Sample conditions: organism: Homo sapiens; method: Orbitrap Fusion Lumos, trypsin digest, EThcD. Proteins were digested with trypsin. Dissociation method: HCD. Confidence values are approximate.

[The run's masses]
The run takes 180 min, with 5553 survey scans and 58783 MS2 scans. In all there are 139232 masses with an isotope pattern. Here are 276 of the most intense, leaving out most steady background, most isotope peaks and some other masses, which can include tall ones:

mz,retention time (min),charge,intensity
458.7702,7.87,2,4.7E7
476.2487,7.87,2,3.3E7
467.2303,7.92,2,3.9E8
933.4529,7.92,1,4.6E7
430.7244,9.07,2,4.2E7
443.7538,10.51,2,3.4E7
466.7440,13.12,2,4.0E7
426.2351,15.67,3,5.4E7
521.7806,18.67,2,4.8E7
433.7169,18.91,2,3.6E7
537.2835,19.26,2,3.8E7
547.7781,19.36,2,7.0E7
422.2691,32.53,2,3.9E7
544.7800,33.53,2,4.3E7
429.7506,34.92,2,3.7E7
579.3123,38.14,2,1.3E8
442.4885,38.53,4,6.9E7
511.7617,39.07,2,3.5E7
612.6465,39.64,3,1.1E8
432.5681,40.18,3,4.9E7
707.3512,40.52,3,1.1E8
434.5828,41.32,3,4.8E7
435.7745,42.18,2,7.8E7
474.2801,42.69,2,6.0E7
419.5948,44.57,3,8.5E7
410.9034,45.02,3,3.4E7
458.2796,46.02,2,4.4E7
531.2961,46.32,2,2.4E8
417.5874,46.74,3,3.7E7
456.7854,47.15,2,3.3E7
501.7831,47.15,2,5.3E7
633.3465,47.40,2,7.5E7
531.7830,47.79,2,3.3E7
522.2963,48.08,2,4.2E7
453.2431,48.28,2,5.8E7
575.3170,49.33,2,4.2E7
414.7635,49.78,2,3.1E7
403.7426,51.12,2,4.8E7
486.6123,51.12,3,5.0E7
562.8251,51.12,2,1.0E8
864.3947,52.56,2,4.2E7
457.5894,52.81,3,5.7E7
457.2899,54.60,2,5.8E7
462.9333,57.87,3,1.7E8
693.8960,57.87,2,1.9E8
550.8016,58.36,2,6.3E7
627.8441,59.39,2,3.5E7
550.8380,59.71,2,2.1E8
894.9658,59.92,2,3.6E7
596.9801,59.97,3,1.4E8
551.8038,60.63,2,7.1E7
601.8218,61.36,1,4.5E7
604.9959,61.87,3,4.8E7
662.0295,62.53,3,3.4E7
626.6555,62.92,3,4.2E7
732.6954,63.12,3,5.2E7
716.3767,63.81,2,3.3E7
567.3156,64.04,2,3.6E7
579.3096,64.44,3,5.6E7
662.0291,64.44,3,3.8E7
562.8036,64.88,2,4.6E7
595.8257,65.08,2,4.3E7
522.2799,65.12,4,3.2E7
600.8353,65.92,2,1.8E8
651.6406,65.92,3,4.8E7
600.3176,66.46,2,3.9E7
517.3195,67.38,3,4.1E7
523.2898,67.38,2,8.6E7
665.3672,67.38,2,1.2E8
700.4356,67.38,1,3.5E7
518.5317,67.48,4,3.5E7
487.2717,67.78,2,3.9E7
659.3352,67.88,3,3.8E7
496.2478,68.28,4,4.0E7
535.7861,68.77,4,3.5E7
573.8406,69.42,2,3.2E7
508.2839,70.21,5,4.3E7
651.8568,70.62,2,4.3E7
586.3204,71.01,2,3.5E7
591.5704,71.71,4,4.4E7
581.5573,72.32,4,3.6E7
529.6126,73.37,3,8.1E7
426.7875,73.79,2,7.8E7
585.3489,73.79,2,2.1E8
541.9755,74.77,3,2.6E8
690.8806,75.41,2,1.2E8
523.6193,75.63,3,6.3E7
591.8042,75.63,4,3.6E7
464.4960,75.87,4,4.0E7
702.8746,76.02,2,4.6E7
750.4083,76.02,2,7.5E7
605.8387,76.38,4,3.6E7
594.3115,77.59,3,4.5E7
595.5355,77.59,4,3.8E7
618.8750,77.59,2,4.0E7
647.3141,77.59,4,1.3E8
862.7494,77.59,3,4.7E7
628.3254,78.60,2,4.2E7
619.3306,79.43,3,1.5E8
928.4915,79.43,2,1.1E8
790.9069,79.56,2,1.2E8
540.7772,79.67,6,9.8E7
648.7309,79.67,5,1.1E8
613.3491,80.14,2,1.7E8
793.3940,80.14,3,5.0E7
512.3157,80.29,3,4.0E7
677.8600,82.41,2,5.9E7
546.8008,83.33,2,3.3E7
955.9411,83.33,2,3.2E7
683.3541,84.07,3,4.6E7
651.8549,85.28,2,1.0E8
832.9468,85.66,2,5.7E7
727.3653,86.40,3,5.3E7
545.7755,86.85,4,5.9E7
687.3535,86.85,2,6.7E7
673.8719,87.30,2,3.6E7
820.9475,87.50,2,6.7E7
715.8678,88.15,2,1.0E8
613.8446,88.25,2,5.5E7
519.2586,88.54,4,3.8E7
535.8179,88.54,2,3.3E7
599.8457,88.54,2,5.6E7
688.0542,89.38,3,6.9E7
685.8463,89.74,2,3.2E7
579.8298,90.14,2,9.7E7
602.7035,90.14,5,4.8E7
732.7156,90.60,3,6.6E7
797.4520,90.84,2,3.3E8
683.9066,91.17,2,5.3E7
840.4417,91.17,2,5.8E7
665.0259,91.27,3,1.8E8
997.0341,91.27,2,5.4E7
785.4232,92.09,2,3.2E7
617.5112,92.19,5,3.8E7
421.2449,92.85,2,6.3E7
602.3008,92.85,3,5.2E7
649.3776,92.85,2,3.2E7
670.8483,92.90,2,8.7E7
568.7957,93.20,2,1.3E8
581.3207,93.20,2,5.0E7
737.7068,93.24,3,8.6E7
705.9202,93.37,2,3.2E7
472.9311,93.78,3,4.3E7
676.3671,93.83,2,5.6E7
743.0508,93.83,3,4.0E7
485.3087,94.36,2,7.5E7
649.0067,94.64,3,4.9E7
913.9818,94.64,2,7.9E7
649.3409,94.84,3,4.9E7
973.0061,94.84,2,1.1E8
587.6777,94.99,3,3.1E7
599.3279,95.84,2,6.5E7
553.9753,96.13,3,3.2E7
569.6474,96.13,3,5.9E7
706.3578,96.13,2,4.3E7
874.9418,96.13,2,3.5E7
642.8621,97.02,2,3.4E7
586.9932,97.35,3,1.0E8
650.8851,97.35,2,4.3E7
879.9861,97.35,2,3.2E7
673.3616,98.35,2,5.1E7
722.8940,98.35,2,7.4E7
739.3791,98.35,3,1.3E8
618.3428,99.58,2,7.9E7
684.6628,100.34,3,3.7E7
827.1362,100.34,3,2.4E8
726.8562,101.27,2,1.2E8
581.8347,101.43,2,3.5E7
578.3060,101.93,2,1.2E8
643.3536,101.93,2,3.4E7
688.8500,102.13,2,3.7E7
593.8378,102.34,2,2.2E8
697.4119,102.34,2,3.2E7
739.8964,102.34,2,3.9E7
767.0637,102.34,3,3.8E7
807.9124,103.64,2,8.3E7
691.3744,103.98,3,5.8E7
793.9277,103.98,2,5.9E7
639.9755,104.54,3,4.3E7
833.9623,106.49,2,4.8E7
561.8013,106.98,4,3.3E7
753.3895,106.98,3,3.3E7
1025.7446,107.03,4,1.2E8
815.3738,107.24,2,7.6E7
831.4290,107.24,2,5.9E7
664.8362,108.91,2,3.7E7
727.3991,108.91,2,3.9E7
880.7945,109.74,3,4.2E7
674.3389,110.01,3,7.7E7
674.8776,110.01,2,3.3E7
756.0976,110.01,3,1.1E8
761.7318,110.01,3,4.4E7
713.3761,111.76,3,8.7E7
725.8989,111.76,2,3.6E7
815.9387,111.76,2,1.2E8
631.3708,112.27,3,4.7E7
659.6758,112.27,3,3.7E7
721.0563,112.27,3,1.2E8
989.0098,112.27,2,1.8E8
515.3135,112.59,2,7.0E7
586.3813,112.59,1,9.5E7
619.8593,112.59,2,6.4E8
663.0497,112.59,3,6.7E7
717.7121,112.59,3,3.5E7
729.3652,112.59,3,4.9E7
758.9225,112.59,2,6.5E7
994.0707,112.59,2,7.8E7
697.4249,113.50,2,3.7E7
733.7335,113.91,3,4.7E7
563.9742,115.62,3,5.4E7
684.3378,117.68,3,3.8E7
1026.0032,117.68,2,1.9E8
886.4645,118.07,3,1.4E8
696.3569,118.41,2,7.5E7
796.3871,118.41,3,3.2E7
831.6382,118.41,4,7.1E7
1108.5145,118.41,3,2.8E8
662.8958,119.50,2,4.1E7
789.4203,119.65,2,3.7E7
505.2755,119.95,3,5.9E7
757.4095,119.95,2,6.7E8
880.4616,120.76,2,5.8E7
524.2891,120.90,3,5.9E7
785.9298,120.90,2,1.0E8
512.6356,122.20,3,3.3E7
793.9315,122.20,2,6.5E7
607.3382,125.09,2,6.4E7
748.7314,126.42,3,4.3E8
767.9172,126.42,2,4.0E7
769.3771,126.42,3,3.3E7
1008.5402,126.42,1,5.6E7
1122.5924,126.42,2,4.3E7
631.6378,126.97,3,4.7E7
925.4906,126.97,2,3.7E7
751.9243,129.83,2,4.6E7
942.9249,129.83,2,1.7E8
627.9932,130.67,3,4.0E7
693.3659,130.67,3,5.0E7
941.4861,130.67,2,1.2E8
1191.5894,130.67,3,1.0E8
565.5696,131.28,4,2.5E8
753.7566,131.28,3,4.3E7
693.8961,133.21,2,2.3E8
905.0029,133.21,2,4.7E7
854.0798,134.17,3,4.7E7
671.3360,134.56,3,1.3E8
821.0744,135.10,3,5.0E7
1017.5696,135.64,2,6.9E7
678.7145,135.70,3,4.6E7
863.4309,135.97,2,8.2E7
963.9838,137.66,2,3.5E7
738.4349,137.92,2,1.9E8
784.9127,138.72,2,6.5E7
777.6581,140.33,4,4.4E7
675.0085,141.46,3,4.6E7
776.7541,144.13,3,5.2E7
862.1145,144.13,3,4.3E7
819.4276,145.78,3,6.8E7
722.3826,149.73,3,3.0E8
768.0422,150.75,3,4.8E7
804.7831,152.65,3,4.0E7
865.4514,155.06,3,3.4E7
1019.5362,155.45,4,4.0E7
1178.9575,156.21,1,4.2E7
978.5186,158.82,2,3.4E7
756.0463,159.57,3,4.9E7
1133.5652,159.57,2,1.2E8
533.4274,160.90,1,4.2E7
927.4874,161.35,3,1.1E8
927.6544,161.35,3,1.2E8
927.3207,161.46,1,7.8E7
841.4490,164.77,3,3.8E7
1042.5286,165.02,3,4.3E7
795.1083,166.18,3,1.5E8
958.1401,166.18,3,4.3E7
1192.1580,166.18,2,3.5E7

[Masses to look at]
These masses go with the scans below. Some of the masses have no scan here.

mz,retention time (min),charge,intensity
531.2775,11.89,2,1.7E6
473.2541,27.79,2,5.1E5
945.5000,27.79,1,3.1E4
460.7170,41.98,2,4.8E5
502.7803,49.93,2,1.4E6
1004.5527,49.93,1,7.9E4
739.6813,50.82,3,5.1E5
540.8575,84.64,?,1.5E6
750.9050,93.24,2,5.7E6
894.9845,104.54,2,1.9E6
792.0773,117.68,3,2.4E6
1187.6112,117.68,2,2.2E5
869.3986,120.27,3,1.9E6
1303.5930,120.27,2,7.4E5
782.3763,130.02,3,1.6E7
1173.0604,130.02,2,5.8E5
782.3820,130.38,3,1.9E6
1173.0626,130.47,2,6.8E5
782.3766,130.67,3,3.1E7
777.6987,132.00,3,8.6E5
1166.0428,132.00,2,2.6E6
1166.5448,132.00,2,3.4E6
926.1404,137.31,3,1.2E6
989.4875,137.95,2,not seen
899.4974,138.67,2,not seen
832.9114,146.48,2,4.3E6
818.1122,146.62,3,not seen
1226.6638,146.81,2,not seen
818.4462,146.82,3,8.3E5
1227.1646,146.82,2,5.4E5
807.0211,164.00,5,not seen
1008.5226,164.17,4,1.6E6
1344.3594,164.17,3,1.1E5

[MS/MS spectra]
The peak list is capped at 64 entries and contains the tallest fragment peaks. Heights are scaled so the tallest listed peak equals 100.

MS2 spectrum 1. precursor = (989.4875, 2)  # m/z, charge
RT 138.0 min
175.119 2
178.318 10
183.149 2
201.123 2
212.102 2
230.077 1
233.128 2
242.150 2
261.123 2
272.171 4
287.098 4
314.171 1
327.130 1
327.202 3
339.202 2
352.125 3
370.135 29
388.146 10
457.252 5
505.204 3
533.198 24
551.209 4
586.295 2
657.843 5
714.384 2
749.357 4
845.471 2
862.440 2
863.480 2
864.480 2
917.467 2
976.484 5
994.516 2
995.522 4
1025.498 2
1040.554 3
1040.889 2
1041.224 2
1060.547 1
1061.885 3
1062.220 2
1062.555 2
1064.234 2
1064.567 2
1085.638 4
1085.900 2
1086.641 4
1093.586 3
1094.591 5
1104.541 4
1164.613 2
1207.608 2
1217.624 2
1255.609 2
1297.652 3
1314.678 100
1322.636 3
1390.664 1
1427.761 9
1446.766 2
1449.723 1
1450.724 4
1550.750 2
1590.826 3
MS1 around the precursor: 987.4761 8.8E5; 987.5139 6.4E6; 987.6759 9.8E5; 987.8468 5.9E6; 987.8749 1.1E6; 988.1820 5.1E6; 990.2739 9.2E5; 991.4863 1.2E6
Identified fragments: y1 175.119, y2 272.171, y4 457.252, y5 586.295, y6 749.357, y7 862.440, y8 976.484, y9 1104.541, y10 1217.624, y11 1314.678, y11^2+ 657.843, y12 1427.761, y12^2+ 714.384, y13 1590.826, b2 230.077, b3 287.098, b4 388.146, b5 551.209, y11-17 1297.652, b4-18 370.135, b5-18 533.198, int. LQ 242.150, int. PLQ 339.202
Peptide candidates:
#1 [Carbamyl]-DAGTYIPLQNLYEGQPR (very likely)

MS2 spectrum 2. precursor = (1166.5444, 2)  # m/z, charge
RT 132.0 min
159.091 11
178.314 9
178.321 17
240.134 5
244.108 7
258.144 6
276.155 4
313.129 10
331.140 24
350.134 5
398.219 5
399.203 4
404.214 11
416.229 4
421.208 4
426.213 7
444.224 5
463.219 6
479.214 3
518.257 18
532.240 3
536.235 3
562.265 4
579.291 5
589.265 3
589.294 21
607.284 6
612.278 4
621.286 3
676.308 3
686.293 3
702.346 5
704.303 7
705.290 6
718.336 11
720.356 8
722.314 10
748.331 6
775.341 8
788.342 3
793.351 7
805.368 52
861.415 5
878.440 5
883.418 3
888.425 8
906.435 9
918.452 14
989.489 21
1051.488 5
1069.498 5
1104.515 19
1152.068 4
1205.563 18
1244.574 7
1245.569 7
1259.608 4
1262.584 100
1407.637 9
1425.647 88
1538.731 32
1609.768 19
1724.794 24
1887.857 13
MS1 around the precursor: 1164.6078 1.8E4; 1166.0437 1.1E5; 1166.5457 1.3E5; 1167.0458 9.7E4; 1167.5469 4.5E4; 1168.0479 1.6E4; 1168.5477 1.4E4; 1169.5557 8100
Identified fragments: y2 276.155, y4 404.214, y5 518.257, y6 589.294, y7 718.336, y8 805.368, y9 918.452, y10 989.489, y11 1104.515, y12 1205.563, y13 1262.584, y14 1425.647, y15 1538.731, y16 1609.768, y17 1724.794, y18 1887.857, b2 244.108, b3 331.140, b4 444.224, b5 607.284, b6 722.314, b7 793.351, b8 906.435, b9 1069.498, y2-18 258.144, y8-17 788.342, y13-18 1244.574, y13-17 1245.569, y14-18 1407.637, b3-18 313.129, b4-18 426.213, b6-18 704.303, b7-18 775.341, b8-18 888.425, b9-18 1051.488, a4 416.229, a5 579.291, a8 878.440, int. YDA 350.134, int. GSLY 421.208, int. LYDA 463.219, int. SLYD 479.214, W immonium 159.091
Peptide candidates:
#1 WGSLYDALYGTDAISEANGAEK isolated at M+1 (very likely)
#2 GWSLYDALYGTDAISEANGAEK isolated at M+1 (long shot)

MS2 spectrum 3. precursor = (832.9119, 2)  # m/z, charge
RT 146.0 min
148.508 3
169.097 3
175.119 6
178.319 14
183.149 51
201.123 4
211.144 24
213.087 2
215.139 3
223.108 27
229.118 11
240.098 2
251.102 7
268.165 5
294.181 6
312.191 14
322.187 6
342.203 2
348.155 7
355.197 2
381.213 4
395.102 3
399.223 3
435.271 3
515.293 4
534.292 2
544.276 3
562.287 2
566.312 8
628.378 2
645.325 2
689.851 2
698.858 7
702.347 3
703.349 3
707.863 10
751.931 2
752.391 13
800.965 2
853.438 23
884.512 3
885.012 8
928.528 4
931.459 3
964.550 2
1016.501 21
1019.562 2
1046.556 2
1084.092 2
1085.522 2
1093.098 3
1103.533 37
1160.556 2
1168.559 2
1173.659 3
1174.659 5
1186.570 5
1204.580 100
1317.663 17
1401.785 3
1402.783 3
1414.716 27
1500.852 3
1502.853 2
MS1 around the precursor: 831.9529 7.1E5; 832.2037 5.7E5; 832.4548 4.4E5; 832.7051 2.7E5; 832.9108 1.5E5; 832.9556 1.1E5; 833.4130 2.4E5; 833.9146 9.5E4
Identified fragments: y1 175.119, y2 322.187, y3 435.271, y4 566.312, y5 752.391, y6 853.438, y7 1016.501, y8 1103.533, y9 1204.580, y10 1317.663, y11 1414.716, y11^2+ 707.863, b2 251.102, b3 348.155, b5 562.287, y8-18 1085.522, y9-18 1186.570, y11-18^2+ 698.858, b5-18 544.276, a2 223.108, a5 534.292, int. PI-28 183.149, int. PI 211.144, int. IT 215.139, int. PIT-18 294.181, int. PIT 312.191, int. PITS 399.223
Peptide candidates:
#1 SYPITSYTWMIFR (toss-up)
#2 SYPITSYTWMLFR (toss-up)

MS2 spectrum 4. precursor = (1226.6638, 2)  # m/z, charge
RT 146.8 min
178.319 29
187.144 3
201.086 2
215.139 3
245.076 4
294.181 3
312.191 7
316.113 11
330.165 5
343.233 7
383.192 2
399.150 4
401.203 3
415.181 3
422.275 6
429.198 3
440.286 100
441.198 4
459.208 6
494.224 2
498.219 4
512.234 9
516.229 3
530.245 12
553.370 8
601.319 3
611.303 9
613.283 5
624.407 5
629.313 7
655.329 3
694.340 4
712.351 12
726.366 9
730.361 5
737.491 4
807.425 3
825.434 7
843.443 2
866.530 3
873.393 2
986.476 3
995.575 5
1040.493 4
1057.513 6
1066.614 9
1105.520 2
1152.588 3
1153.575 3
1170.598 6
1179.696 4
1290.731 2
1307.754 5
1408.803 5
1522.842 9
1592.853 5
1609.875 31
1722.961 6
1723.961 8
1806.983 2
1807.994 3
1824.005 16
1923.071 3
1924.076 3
Identified fragments: y3 343.233, y4 440.286, y5 553.370, y6 624.407, y7 737.491, y8 866.530, y9 995.575, y10 1066.614, y11 1179.696, y12 1307.754, y13 1408.803, y14 1522.842, y15 1609.875, y16 1722.961, y17 1824.005, y18 1923.071, b2 215.139, b3 330.165, b4 459.208, b5 530.245, b6 629.313, b7 730.361, b8 843.443, y4-18 422.275, y12-17 1290.731, y15-17 1592.853, y17-17 1806.983, b4-18 441.198, b5-18 512.234, b6-18 611.303, b7-18 712.351, b8-18 825.434, a2 187.144, a6 601.319, int. EA 201.086, int. DE 245.076, int. PPV 294.181, int. DEA 316.113, int. EAVT 401.203, int. DEAV 415.181, int. LDEA 429.198, y16 iso1 1723.961, y17-17 iso1 1807.994, y18 iso1 1924.076
Peptide candidates:
#1 TLDEAVTISNTQLAEELALPPVK (near certain)

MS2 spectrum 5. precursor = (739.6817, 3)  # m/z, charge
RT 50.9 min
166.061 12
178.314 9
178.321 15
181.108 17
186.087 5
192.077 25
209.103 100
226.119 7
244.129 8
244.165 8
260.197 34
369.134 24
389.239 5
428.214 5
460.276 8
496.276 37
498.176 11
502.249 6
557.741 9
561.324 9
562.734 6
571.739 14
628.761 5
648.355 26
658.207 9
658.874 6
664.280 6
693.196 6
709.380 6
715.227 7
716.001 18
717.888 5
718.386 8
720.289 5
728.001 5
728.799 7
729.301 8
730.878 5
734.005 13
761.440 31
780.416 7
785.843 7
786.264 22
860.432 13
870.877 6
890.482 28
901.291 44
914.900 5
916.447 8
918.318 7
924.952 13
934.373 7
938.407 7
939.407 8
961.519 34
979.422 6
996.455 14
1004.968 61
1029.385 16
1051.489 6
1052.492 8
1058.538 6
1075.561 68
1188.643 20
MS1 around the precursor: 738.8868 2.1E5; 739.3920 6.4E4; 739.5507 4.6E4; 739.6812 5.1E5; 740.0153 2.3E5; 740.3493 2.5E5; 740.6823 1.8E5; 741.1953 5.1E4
Identified fragments: y2 260.197, y3 389.239, y4 460.276, y5 561.324, y6 648.355, y7 761.440, y8 890.482, y9 961.519, y10 1075.561, y11 1188.643, y12^2+ 658.874, y15^2+ 780.416, y16^2+ 860.432, y17^2+ 924.952, y18^2+ 1004.968, y19^3+ 716.001, b2 209.103, b3 369.134, b4 498.176, b5 658.207, b6 715.227, b7 786.264, b8 901.291, b9 1029.385, b10^2+ 571.739, b11^2+ 628.761, b12^2+ 664.280, b13^2+ 728.799, b17^2+ 914.900, b18^2+ 979.422, y10-17 1058.538, y17-17^2+ 916.447, y18-17^2+ 996.455, b10-18^2+ 562.734, b13-17^2+ 720.289, b16-17^2+ 870.877, a2 181.108, p-17^3+ 734.005, int. NA 186.087, int. DK 244.129, int. INAE 428.214, b13^2+ iso1 729.301
Peptide candidates:
#1 AHC[Carbamidomethyl]EC[Carbamidomethyl]GADKINAELSTAEIK (near certain)

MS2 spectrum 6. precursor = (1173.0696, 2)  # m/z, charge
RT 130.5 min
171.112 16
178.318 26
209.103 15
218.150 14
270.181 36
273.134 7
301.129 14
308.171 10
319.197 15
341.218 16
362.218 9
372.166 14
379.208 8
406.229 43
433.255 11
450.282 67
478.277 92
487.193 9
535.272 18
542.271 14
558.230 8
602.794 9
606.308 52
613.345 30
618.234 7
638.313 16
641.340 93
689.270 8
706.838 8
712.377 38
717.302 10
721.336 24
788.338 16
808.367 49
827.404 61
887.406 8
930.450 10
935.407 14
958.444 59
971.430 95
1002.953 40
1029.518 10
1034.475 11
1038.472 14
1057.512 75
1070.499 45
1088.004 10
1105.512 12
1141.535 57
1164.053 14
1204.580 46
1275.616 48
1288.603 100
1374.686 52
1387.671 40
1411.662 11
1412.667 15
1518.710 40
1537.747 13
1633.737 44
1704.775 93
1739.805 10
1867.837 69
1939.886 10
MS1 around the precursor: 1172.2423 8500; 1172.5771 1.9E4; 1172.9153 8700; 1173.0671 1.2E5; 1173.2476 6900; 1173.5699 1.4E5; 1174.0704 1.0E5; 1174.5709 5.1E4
Identified fragments: y2 218.150, y3 319.197, y4 406.229, y5 535.272, y6 606.308, y7 721.336, y8 808.367, y9 971.430, y10 1070.499, y11 1141.535, y12 1288.603, y13 1387.671, y14 1518.710, y15 1633.737, y16 1704.775, y17 1867.837, y18^2+ 1002.953, y19^2+ 1038.472, y20^2+ 1088.004, b2 171.112, b3 270.181, b4 341.218, b5 478.277, b6 641.340, b7 712.377, b8 827.404, b9 958.444, b10 1057.512, b11 1204.580, b11^2+ 602.794, b12 1275.616, b12^2+ 638.313, b13 1374.686, b14 1537.747, b16 1739.805, b18 1939.886, a5 450.282, a6 613.345, a9 930.450, a10 1029.518, p-18^2+ 1164.053, int. AH 209.103, int. HY-28 273.134, int. HY 301.129, int. VAH 308.171, int. AHY 372.166, int. HYAD 487.193
Peptide candidates:
#1 AVVAHYADMVFAVYSDAESTAK (very likely)

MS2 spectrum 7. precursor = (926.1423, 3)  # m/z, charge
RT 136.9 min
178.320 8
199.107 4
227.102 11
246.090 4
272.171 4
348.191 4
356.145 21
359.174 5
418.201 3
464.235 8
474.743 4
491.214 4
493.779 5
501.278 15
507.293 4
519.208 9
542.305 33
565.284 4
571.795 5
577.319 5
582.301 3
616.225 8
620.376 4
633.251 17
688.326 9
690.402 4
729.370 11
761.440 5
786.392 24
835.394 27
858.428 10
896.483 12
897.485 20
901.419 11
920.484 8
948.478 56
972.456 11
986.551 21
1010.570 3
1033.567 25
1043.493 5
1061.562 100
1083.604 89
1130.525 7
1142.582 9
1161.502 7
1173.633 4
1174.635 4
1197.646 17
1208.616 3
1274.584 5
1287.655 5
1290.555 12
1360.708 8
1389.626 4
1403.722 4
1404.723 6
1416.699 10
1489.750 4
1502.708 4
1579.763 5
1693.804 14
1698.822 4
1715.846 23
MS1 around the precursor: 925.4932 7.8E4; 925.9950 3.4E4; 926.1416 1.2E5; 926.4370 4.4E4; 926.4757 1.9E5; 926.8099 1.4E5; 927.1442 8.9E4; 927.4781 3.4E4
Identified fragments: y4 464.235, y5 577.319, y6 690.402, y7 761.440, y9 986.551, y9^2+ 493.779, y10 1083.604, y10^2+ 542.305, y11 1197.646, y12 1360.708, y13 1489.750, y15 1715.846, y15^2+ 858.428, b6 688.326, b7 835.394, b7^2+ 418.201, b8 948.478, b8^2+ 474.743, b9 1061.562, b11 1287.655, b12 1416.699, b13 1579.763, b14 1693.804, y15-17 1698.822, a8 920.484, a9 1033.567, int. PE-28 199.107, int. PE 227.102, int. SLF 348.191, int. PEE 356.145, int. PPQAL 507.293, int. PEEY 519.208, int. PPQALL 620.376, int. PEEYN 633.251
Peptide candidates:
#1 SRDESLFLIPEEYNPPQALLSTEK (near certain)
Probably co-isolated: NMITGAAQMDGAILVC[Carbamidomethyl]SAADGPMPQTR, 3+, precursor 926.10. Ions: b2 246.090, b3 359.174, y4 501.278, y6 729.370, y7 786.392, y8 901.419, y9 972.456, y10 1043.493, y11 1130.525, b12 1161.502, b13 1274.584, y12 1290.555, y13 1389.626, y14 1502.708

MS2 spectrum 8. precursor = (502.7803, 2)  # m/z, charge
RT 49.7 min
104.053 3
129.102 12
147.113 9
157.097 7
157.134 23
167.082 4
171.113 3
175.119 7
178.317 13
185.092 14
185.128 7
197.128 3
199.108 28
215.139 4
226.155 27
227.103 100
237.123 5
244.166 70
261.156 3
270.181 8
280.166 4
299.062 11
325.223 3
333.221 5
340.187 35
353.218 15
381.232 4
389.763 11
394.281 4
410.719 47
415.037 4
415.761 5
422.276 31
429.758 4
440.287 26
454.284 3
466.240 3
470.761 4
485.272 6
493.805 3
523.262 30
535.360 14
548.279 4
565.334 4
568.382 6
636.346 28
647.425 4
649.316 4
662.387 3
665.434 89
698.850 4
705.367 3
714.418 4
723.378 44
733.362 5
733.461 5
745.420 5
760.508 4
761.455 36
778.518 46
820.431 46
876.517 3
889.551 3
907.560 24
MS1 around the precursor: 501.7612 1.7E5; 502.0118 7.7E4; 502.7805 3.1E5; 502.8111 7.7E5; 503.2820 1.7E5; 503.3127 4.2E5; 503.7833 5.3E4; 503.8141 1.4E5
Identified fragments: y1 175.119, y3 466.240, y4 523.262, y5 636.346, y6 723.378, y7 820.431, y7^2+ 410.719, b2 185.128, y6-18 705.367, a2 157.134
Peptide candidates:
#1 ALPSIGYQR (very likely)

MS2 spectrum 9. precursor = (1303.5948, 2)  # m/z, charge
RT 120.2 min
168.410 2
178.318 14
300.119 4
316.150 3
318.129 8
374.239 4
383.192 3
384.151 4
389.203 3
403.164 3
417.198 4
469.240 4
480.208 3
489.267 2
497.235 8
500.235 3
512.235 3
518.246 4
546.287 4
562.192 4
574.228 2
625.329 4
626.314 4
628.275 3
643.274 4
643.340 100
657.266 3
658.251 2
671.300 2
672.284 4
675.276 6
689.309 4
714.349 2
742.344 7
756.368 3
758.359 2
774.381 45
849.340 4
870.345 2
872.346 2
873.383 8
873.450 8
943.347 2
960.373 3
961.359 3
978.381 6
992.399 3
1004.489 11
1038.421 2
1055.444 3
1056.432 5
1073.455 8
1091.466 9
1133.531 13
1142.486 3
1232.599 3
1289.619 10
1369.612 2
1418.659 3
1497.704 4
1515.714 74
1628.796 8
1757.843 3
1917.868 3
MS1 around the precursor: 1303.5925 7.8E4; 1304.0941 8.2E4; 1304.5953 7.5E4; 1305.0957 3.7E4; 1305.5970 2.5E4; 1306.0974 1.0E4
Identified fragments: y3 374.239, y4 489.267, y5 546.287, y6 643.340, y7 774.381, y8 873.450, y9 1004.489, y10 1133.531, y11 1232.599, y12 1289.619, y13 1418.659, y14 1515.714, y14^2+ 758.359, y15 1628.796, y16 1757.843, y17 1917.868, b3 318.129, b4 417.198, b5 518.246, b7 689.309, b8 849.340, b9 978.381, b10 1091.466, y6-18 625.329, y6-17 626.314, y7-18 756.368, y14-18 1497.704, b3-18 300.119, b5-18 500.235, b7-18 671.300, b7-17 672.284, b9-18 960.373, b9-17 961.359, b10-18 1073.455, a4 389.203, int. TDV 316.150, int. PEGV 383.192, int. PGDN 384.151, int. C[Carbamidomethyl]EL 403.164, int. PGDNI 497.235, int. PEGVE 512.235, int. PEGVEM 643.274
Peptide candidates:
#1 TTDVTGNC[Carbamidomethyl]ELPEGVEMVMPGDNIK (near certain)

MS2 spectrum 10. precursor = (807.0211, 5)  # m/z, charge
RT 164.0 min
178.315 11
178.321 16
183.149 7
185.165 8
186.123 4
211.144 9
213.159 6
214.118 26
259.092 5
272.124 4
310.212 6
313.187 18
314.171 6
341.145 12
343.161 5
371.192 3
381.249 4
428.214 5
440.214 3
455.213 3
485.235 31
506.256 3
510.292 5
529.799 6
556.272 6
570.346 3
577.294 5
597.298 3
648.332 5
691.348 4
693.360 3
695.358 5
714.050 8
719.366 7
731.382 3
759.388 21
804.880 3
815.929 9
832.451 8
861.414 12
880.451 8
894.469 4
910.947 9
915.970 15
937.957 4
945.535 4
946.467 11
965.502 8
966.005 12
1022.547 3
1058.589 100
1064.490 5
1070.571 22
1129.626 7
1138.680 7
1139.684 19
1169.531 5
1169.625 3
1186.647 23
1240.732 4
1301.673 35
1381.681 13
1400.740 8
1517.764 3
Identified fragments: y5 506.256, y6 577.294, y7 648.332, y8 719.366, y9 832.451, y10 945.535, y12 1169.625, y14^2+ 695.358, y16 1517.764, y16^2+ 759.388, y17^2+ 815.929, y18^2+ 880.451, y19^2+ 915.970, y20^2+ 965.502, y22^2+ 1070.571, y22^3+ 714.050, b2 213.159, b13 1381.681, b13^2+ 691.348, b16^2+ 861.414, b17^2+ 910.947, b18^2+ 946.467, y2-18 186.123, b18-17^2+ 937.957, a2 185.165, int. AAA 214.118, int. PLV 310.212, int. AEL 314.171, int. PEN 341.145, int. ENV 343.161, int. AELG 371.192, int. VAPL 381.249, int. PENV 440.214, int. PLVAE 510.292, y20^2+ iso1 966.005
Peptide candidates:
#1 VLNADNAAYAHQLPENVAPLVAELGAGYSHILAAATSNGK (very likely)

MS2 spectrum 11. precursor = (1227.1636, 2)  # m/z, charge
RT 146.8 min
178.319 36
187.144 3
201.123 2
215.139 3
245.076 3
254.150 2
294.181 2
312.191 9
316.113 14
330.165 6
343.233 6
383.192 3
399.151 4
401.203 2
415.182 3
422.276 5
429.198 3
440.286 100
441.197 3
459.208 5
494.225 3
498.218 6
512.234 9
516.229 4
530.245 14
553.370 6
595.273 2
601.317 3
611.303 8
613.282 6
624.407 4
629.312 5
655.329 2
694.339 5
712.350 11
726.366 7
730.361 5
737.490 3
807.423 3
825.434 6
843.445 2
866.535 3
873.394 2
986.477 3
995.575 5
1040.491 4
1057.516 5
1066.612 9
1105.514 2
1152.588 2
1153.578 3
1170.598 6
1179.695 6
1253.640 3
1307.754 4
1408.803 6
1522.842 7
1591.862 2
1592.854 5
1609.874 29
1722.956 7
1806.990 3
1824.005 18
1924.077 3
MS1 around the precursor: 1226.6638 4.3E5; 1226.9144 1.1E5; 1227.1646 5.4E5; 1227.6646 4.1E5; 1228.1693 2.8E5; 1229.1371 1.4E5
Identified fragments: y3 343.233, y4 440.286, y5 553.370, y6 624.407, y7 737.490, y8 866.535, y9 995.575, y10 1066.612, y11 1179.695, y12 1307.754, y13 1408.803, y14 1522.842, y15 1609.874, y16 1722.956, y17 1824.005, b2 215.139, b3 330.165, b4 459.208, b5 530.245, b6 629.312, b7 730.361, b8 843.445, y4-18 422.276, y15-18 1591.862, y15-17 1592.854, y17-17 1806.990, b4-18 441.197, b5-18 512.234, b6-18 611.303, b7-18 712.350, b8-18 825.434, a2 187.144, a6 601.317, int. VT 201.123, int. DE 245.076, int. PPV 294.181, int. DEA 316.113, int. EAVT 401.203, int. DEAV 415.182, int. LDEA 429.198
Peptide candidates:
#1 TLDEAVTISNTQLAEELALPPVK isolated at M+1 (near certain)

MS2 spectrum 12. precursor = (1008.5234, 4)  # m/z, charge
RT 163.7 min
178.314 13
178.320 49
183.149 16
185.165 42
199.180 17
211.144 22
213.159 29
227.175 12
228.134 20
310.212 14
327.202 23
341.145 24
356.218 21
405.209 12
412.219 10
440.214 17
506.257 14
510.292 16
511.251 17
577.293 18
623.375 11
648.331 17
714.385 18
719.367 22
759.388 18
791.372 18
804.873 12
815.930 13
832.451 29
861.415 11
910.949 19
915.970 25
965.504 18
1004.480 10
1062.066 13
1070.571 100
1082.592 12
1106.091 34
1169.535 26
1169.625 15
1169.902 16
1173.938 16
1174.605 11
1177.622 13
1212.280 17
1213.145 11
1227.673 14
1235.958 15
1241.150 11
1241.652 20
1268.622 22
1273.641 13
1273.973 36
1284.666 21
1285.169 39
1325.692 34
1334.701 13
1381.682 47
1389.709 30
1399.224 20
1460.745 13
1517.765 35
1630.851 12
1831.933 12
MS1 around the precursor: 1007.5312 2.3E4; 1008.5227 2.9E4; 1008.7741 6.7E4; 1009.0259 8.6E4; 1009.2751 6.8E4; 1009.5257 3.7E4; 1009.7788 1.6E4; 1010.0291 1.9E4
Same neutral mass as scan 10, in a different charge state and at about the same time. Recurring here: scan 10's y9, y12, y16, y16^2+, y17^2+, y19^2+, y20^2+ and y22^2+.
Identified fragments: y4 405.209, y5 506.257, y6 577.293, y7 648.331, y8 719.367, y9 832.451, y11 1082.592, y12 1169.625, y14 1389.709, y15 1460.745, y16 1517.765, y16^2+ 759.388, y17 1630.851, y17^2+ 815.930, y19^2+ 915.970, y20^2+ 965.504, y22^2+ 1070.571, y23^2+ 1106.091, y27^2+ 1325.692, y38^3+ 1273.641, b2 213.159, b3 327.202, b13 1381.682, b16^2+ 861.415, b17^2+ 910.949, y22-17^2+ 1062.066, a2 185.165, int. LP-28 183.149, int. IL-28 199.180, int. LP 211.144, int. IL 227.175, int. LN 228.134, int. PLV 310.212, int. PEN 341.145, int. PENV 440.214, int. PLVAE 510.292, int. PENVA 511.251, int. PLVAEL 623.375, y38^3+ iso1 1273.973
Peptide candidates:
#1 VLNADNAAYAHQLPENVAPLVAELGAGYSHILAAATSNGK (near certain)

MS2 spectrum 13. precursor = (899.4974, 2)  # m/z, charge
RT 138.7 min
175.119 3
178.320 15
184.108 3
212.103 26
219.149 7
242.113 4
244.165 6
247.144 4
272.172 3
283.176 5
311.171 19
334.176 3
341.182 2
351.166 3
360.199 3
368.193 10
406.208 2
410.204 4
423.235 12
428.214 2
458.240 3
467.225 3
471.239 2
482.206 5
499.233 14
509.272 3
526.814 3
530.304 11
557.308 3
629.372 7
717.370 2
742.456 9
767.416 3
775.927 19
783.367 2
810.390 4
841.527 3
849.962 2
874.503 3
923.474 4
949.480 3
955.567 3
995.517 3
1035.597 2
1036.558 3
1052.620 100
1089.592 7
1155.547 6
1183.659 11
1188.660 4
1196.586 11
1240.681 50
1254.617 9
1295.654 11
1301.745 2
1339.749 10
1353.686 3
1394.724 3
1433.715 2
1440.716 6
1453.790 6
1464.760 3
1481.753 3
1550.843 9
Identified fragments: y1 175.119, y3 360.199, y5 530.304, y6 629.372, y7 742.456, y8 841.527, y9 955.567, y10 1052.620, y10^2+ 526.814, y11 1183.659, y12 1240.681, y13 1339.749, y14 1453.790, y15 1550.843, y15^2+ 775.927, b2 247.144, b4 458.240, b5 557.308, y10-17 1035.597, y15-17^2+ 767.416, a2 219.149, int. PN-28 184.108, int. PN 212.103, int. PNV 311.171, int. PNVG 368.193, int. PNVGM 499.233
Peptide candidates:
#1 VFPNVGMPNVLVGLQGR isolated at M+1 (very likely)

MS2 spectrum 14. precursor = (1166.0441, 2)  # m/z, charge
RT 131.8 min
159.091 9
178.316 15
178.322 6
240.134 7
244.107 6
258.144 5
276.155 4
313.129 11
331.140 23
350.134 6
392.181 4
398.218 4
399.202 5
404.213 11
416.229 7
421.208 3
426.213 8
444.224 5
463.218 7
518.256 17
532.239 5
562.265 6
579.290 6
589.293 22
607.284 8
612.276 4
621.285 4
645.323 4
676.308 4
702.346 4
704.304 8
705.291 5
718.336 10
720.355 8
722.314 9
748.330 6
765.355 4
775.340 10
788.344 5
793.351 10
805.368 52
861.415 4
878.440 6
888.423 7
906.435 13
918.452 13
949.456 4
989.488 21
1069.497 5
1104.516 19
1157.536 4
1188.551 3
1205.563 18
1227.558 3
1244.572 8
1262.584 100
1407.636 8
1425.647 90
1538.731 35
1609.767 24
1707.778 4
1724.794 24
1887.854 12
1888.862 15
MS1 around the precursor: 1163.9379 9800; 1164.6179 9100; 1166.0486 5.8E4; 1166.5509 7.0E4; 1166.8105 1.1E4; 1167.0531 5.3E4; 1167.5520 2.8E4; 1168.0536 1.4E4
Identified fragments: y2 276.155, y4 404.213, y5 518.256, y6 589.293, y7 718.336, y8 805.368, y9 918.452, y10 989.488, y11 1104.516, y12 1205.563, y13 1262.584, y14 1425.647, y15 1538.731, y16 1609.767, y17 1724.794, y18 1887.854, b2 244.107, b3 331.140, b4 444.224, b5 607.284, b6 722.314, b7 793.351, b8 906.435, b9 1069.497, b11 1227.558, y2-18 258.144, y8-17 788.344, y13-18 1244.572, y14-18 1407.636, y17-17 1707.778, b3-18 313.129, b4-18 426.213, b6-18 704.304, b7-18 775.340, b8-18 888.423, a4 416.229, a5 579.290, a7 765.355, a8 878.440, p-17^2+ 1157.536, int. YDA 350.134, int. LYD 392.181, int. GSLY 421.208, int. LYDA 463.218, W immonium 159.091, y18 iso1 1888.862
Peptide candidates:
#1 WGSLYDALYGTDAISEANGAEK (very likely)

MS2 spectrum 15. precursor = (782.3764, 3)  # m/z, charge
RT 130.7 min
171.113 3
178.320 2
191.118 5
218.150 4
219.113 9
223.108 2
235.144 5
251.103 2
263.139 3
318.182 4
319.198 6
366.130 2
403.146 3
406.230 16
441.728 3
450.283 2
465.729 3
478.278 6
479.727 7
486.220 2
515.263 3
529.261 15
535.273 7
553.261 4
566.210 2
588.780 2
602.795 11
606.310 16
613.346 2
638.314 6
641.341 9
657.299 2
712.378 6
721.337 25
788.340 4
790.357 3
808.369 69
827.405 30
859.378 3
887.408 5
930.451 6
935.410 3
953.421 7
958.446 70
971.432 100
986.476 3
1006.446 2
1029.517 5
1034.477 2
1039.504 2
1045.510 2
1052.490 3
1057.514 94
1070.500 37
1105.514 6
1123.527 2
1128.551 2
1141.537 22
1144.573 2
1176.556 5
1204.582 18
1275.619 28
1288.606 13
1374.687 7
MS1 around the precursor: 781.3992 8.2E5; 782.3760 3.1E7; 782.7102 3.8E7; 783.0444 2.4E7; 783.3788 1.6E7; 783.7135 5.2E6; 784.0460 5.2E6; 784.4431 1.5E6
Same neutral mass as scan 6, in a different charge state and at about the same time. Shared peaks include that scan's y5, y6, y7, y8, y9, y10, y11 and y12.
Identified fragments: y2 218.150, y3 319.198, y4 406.230, y5 535.273, y6 606.310, y7 721.337, y8 808.369, y9 971.432, y9^2+ 486.220, y10 1070.500, y11 1141.537, y12 1288.606, b2 171.113, b5 478.278, b6 641.341, b7 712.378, b8 827.405, b9 958.446, b9^2+ 479.727, b10 1057.514, b10^2+ 529.261, b11 1204.582, b11^2+ 602.795, b12 1275.619, b12^2+ 638.314, b13 1374.687, y8-18 790.357, y9-18 953.421, y10-18 1052.490, y11-18 1123.527, b10-18 1039.504, a5 450.283, a6 613.346, a9 930.451, a10 1029.517, int. FA-28 191.118, int. FA 219.113, int. YS-28 223.108, int. VY-28 235.144, int. YS 251.103, int. VY 263.139, int. VFA 318.182, int. YSD 366.130, int. SDAE 403.146
Peptide candidates:
#1 AVVAHYADMVFAVYSDAESTAK (near certain)

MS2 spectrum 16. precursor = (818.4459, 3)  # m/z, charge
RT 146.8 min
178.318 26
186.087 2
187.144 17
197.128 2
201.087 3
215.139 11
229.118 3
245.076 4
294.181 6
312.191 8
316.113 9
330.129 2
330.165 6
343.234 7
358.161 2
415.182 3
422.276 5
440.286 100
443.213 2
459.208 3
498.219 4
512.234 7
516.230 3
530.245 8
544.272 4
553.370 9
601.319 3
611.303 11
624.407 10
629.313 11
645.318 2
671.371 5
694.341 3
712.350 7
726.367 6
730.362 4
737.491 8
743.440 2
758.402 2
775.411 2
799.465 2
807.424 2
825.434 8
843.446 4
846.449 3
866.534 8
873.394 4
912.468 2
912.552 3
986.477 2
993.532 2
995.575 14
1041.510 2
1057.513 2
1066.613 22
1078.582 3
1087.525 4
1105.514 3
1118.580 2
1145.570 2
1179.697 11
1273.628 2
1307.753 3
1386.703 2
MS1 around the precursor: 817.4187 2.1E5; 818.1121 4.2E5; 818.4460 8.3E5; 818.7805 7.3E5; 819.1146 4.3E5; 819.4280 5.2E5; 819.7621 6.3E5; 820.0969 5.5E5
Identified fragments: y3 343.234, y4 440.286, y5 553.370, y6 624.407, y7 737.491, y8 866.534, y9 995.575, y10 1066.613, y11 1179.697, y12 1307.753, b2 215.139, b3 330.165, b4 459.208, b5 530.245, b6 629.313, b7 730.362, b8 843.446, b11 1145.570, b12 1273.628, b13 1386.703, y4-18 422.276, b2-18 197.128, b5-18 512.234, b6-18 611.303, b7-18 712.350, b8-18 825.434, b9-18 912.468, a2 187.144, a6 601.319, int. EA 201.087, int. LD 229.118, int. DE 245.076, int. PPV 294.181, int. DEA 316.113, int. AEE 330.129, int. LDE 358.161, int. DEAV 415.182, int. LAEE 443.213
Peptide candidates:
#1 TLDEAVTISNTQLAEELALPPVK isolated at M+1 (near certain)

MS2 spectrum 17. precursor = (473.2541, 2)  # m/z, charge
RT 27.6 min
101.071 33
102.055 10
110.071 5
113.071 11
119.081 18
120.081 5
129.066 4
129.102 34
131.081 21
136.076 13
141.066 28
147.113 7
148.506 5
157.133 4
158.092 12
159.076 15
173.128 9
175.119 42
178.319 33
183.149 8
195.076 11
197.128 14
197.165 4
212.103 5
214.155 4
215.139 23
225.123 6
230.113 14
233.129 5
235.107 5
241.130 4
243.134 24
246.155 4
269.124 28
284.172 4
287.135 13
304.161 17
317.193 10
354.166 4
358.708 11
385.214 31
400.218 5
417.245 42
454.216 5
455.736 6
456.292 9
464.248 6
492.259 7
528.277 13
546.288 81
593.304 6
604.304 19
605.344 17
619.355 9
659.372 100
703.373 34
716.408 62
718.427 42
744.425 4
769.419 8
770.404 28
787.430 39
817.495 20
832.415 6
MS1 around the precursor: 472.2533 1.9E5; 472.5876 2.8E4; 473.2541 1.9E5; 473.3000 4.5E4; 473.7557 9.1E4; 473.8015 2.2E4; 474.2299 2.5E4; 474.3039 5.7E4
Identified fragments: y1 175.119, y2 304.161, y3 417.245, y4 546.288, y5 659.372, y6 787.430, b2 159.076, b3 287.135, b4 400.218, y1-17 158.092, y4-18 528.277, y6-18 769.419, y6-17 770.404, y6-18^2+ 385.214, b2-18 141.066, b3-18 269.124, a2 131.081, p-18^2+ 464.248, int. TQ-18 212.103, int. LE-28 215.139, int. LE-18 225.123, int. TQ 230.113, int. LE 243.134, Q immonium 101.071, E immonium 102.055
Peptide candidates:
#1 GTQLELER (near certain)

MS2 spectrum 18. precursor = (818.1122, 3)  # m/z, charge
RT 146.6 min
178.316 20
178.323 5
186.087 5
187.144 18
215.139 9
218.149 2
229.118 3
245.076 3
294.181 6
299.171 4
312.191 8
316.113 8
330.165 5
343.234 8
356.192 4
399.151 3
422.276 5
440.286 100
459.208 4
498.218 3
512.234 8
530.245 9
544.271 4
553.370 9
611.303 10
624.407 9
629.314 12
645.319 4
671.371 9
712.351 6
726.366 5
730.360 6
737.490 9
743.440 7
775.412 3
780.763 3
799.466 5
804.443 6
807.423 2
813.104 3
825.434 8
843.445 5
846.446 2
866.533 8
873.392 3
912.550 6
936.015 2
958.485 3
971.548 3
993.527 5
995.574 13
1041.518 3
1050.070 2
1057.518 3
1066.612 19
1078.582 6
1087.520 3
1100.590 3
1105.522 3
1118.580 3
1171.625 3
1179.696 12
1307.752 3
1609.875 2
Same neutral mass as scan 4, at another charge and at about the same time. Shared peaks include scan 4's y6, y7, y8, y9, y10, y11, y12 and y15.
Identified fragments: y3 343.234, y4 440.286, y5 553.370, y6 624.407, y7 737.490, y8 866.533, y9 995.574, y10 1066.612, y11 1179.696, y12 1307.752, y15 1609.875, b2 215.139, b3 330.165, b4 459.208, b5 530.245, b6 629.314, b7 730.360, b8 843.445, y4-18 422.276, b5-18 512.234, b6-18 611.303, b7-18 712.351, b8-18 825.434, a2 187.144, int. LD 229.118, int. DE 245.076, int. PPV 294.181, int. DEA 316.113
Peptide candidates:
#1 TLDEAVTISNTQLAEELALPPVK (near certain)

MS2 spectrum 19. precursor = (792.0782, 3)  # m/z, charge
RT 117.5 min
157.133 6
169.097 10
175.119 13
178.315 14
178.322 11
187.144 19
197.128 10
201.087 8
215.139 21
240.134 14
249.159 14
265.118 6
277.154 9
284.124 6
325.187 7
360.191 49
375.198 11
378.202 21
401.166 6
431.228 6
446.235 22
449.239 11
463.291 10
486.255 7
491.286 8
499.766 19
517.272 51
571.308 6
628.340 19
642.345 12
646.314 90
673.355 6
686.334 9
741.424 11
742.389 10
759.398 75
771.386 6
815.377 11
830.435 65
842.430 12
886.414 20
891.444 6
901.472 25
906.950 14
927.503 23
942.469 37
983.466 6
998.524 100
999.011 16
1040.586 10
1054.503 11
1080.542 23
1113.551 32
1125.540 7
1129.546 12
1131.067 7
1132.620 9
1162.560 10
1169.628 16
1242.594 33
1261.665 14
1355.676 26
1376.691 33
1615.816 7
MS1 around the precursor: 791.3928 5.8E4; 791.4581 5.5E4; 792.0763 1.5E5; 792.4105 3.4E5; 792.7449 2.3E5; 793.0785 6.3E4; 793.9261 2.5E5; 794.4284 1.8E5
Identified fragments: y1 175.119, y3 375.198, y4 446.235, y5 517.272, y6 646.314, y7 759.398, y8 830.435, y9 901.472, y10 998.524, y10^2+ 499.766, y11 1113.551, y12 1242.594, y13 1355.676, y14^2+ 742.389, y16^2+ 842.430, y17^2+ 906.950, y18^2+ 942.469, y19^2+ 999.011, y20^2+ 1080.542, y21^2+ 1131.067, b2 215.139, b3 378.202, b4 491.286, b8 891.444, b10 1132.620, b11 1261.665, b12 1376.691, b15 1615.816, b2-18 197.128, b3-18 360.191, b6-18 673.355, a2 187.144, a4 463.291, int. PA 169.097, int. AE 201.087, int. PAA 240.134, int. YL-28 249.159, int. TY 265.118, int. YL 277.154, int. DPA 284.124, int. AEAE 401.166, int. TYLA 449.239, int. KLED 486.255
Peptide candidates:
#1 LTYLAEAEKLEDPAAIEAAAER (near certain)

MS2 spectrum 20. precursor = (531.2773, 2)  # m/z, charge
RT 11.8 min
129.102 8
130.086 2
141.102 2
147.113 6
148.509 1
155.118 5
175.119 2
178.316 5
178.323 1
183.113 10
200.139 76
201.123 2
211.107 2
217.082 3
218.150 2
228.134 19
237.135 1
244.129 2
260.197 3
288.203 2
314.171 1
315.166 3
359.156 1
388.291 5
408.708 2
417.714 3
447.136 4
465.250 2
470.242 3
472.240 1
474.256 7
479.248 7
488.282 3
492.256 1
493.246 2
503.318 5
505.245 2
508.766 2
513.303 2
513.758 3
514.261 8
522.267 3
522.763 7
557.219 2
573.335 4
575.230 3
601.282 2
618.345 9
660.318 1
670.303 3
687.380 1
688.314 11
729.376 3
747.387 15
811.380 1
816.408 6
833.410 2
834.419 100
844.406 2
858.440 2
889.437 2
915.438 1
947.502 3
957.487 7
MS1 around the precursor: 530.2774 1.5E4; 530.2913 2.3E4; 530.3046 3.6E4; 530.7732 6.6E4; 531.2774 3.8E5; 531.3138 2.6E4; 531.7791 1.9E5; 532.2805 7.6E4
Identified fragments: y1 147.113, y2 260.197, y3 388.291, y4 503.318, y5 618.345, y6 747.387, y7 834.419, y7^2+ 417.714, y8 947.502, y8^2+ 474.256, b2 228.134, b3 315.166, b8 915.438, y1-18 129.102, y1-17 130.086, y6-18 729.376, y7-18 816.408, y7-18^2+ 408.708, y8-18^2+ 465.250, b2-17 211.107, a2 200.139, p-18^2+ 522.267, p-17^2+ 522.763, int. LS-18 183.113, int. LS 201.123, int. SE 217.082, int. DK 244.129, int. DDK 359.156, int. SEDD 447.136, int. DDKL 472.240
Peptide candidates:
#1 NLSEDDKLK (near certain)

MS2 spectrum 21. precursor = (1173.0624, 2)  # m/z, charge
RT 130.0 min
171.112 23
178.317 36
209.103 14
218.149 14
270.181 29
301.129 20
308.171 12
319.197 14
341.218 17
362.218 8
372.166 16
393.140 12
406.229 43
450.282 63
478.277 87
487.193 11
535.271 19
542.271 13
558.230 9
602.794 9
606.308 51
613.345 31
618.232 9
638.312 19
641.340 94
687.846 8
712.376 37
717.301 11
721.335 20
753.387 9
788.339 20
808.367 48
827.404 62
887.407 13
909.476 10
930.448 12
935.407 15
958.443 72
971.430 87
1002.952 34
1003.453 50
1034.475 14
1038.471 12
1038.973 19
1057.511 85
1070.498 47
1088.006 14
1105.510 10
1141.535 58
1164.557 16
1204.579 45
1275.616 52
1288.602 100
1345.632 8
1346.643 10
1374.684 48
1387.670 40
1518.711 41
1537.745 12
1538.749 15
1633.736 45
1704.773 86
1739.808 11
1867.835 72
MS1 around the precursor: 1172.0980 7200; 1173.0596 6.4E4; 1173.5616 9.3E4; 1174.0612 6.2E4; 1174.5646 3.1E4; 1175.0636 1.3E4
Same neutral mass as scan 15, in a different charge state. Shared peaks include scan 15's y5, y6, y7, y8, y9, y10, y11 and y12.
Identified fragments: y2 218.149, y3 319.197, y4 406.229, y5 535.271, y6 606.308, y7 721.335, y8 808.367, y9 971.430, y10 1070.498, y11 1141.535, y12 1288.602, y13 1387.670, y14 1518.711, y15 1633.736, y16 1704.773, y17 1867.835, y18^2+ 1002.952, y19^2+ 1038.471, y20^2+ 1088.006, b2 171.112, b3 270.181, b4 341.218, b5 478.277, b6 641.340, b7 712.376, b8 827.404, b9 958.443, b10 1057.511, b11 1204.579, b11^2+ 602.794, b12 1275.616, b12^2+ 638.312, b13 1374.684, b13^2+ 687.846, b14 1537.745, b16 1739.808, a5 450.282, a6 613.345, a9 930.448, int. AH 209.103, int. HY 301.129, int. VAH 308.171, int. AHY 372.166, int. HYAD 487.193, y18^2+ iso1 1003.453, y19^2+ iso1 1038.973, b14 iso1 1538.749
Peptide candidates:
#1 AVVAHYADMVFAVYSDAESTAK (near certain)

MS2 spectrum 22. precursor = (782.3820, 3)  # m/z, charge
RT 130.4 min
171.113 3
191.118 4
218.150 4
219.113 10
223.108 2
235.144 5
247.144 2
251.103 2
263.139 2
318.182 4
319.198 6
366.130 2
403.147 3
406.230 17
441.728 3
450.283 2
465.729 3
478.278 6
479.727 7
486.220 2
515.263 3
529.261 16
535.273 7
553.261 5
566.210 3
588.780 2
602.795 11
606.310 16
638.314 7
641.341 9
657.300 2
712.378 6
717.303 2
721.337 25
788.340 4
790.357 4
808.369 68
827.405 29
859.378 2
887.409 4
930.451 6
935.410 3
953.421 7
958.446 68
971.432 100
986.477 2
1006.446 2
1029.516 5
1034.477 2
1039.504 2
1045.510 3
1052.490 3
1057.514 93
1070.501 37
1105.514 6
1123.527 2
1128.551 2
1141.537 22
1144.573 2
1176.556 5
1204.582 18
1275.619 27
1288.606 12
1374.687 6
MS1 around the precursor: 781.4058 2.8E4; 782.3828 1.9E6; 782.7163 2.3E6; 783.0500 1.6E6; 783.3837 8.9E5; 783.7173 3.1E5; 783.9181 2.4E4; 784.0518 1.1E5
The same neutral mass as scan 6, in a different charge state and at about the same time. Shared peaks include that scan's y5, y6, y7, y8, y9, y10, y11 and y12.
Identified fragments: y2 218.150, y3 319.198, y4 406.230, y5 535.273, y6 606.310, y7 721.337, y8 808.369, y9 971.432, y9^2+ 486.220, y10 1070.501, y11 1141.537, y12 1288.606, b2 171.113, b5 478.278, b6 641.341, b7 712.378, b8 827.405, b9 958.446, b9^2+ 479.727, b10 1057.514, b10^2+ 529.261, b11 1204.582, b11^2+ 602.795, b12 1275.619, b12^2+ 638.314, b13 1374.687, y8-18 790.357, y9-18 953.421, y10-18 1052.490, y11-18 1123.527, b10-18 1039.504, a5 450.283, a9 930.451, a10 1029.516, int. FA-28 191.118, int. FA 219.113, int. YS-28 223.108, int. VY-28 235.144, int. VF 247.144, int. YS 251.103, int. VY 263.139, int. VFA 318.182, int. YSD 366.130, int. SDAE 403.147
Peptide candidates:
#1 AVVAHYADMVFAVYSDAESTAK (very likely)

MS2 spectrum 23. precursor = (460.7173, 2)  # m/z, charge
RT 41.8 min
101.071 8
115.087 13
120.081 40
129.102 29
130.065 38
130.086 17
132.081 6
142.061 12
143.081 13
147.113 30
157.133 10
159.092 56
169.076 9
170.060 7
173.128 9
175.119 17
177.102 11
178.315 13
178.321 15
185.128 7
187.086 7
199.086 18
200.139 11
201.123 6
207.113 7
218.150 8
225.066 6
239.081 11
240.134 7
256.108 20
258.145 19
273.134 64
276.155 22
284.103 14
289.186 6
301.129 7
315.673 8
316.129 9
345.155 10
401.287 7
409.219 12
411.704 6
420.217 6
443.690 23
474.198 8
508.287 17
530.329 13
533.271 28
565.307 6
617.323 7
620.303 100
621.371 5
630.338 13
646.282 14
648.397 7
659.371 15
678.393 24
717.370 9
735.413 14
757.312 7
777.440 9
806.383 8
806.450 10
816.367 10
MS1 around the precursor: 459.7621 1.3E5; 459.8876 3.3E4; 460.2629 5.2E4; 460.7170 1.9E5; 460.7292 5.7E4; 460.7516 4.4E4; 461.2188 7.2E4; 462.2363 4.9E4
Identified fragments: y1 147.113, y2 276.155, y4 533.271, y5 620.303, y6 806.383, b2 301.129, y1-18 129.102, y1-17 130.086, y2-18 258.145, b2-17 284.103, a2 273.134, int. WSA 345.155, int. SAWE 474.198, W immonium 159.092
Peptide candidates:
#1 NWSAWEK (near certain)

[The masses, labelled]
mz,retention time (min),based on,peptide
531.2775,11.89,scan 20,NLSEDDKLK
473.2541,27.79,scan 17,GTQLELER
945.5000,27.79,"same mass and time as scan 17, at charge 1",GTQLELER
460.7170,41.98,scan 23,NWSAWEK
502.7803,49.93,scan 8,ALPSIGYQR
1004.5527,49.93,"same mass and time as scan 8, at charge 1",ALPSIGYQR
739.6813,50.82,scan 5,AHC[Carbamidomethyl]EC[Carbamidomethyl]GADKINAELSTAEIK
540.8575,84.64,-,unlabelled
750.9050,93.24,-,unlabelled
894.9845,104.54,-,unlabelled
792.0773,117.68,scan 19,LTYLAEAEKLEDPAAIEAAAER
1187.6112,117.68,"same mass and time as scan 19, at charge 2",LTYLAEAEKLEDPAAIEAAAER
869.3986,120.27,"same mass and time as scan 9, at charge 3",TTDVTGNC[Carbamidomethyl]ELPEGVEMVMPGDNIK
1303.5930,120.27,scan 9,TTDVTGNC[Carbamidomethyl]ELPEGVEMVMPGDNIK
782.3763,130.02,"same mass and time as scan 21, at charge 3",AVVAHYADMVFAVYSDAESTAK
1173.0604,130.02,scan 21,AVVAHYADMVFAVYSDAESTAK
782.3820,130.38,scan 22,AVVAHYADMVFAVYSDAESTAK
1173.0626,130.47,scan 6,AVVAHYADMVFAVYSDAESTAK
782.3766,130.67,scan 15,AVVAHYADMVFAVYSDAESTAK
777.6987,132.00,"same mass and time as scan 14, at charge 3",WGSLYDALYGTDAISEANGAEK
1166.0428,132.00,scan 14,WGSLYDALYGTDAISEANGAEK
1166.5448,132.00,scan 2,WGSLYDALYGTDAISEANGAEK isolated at M+1
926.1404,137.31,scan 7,SRDESLFLIPEEYNPPQALLSTEK
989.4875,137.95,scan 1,[Carbamyl]-DAGTYIPLQNLYEGQPR
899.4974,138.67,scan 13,VFPNVGMPNVLVGLQGR isolated at M+1
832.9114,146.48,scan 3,SYPITSYTWMIFR (I or L uncertain)
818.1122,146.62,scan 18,TLDEAVTISNTQLAEELALPPVK
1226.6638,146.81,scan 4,TLDEAVTISNTQLAEELALPPVK
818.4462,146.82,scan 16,TLDEAVTISNTQLAEELALPPVK isolated at M+1
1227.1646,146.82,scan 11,TLDEAVTISNTQLAEELALPPVK isolated at M+1
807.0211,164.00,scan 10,VLNADNAAYAHQLPENVAPLVAELGAGYSHILAAATSNGK
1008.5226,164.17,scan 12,VLNADNAAYAHQLPENVAPLVAELGAGYSHILAAATSNGK
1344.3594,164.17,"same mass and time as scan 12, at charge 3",VLNADNAAYAHQLPENVAPLVAELGAGYSHILAAATSNGK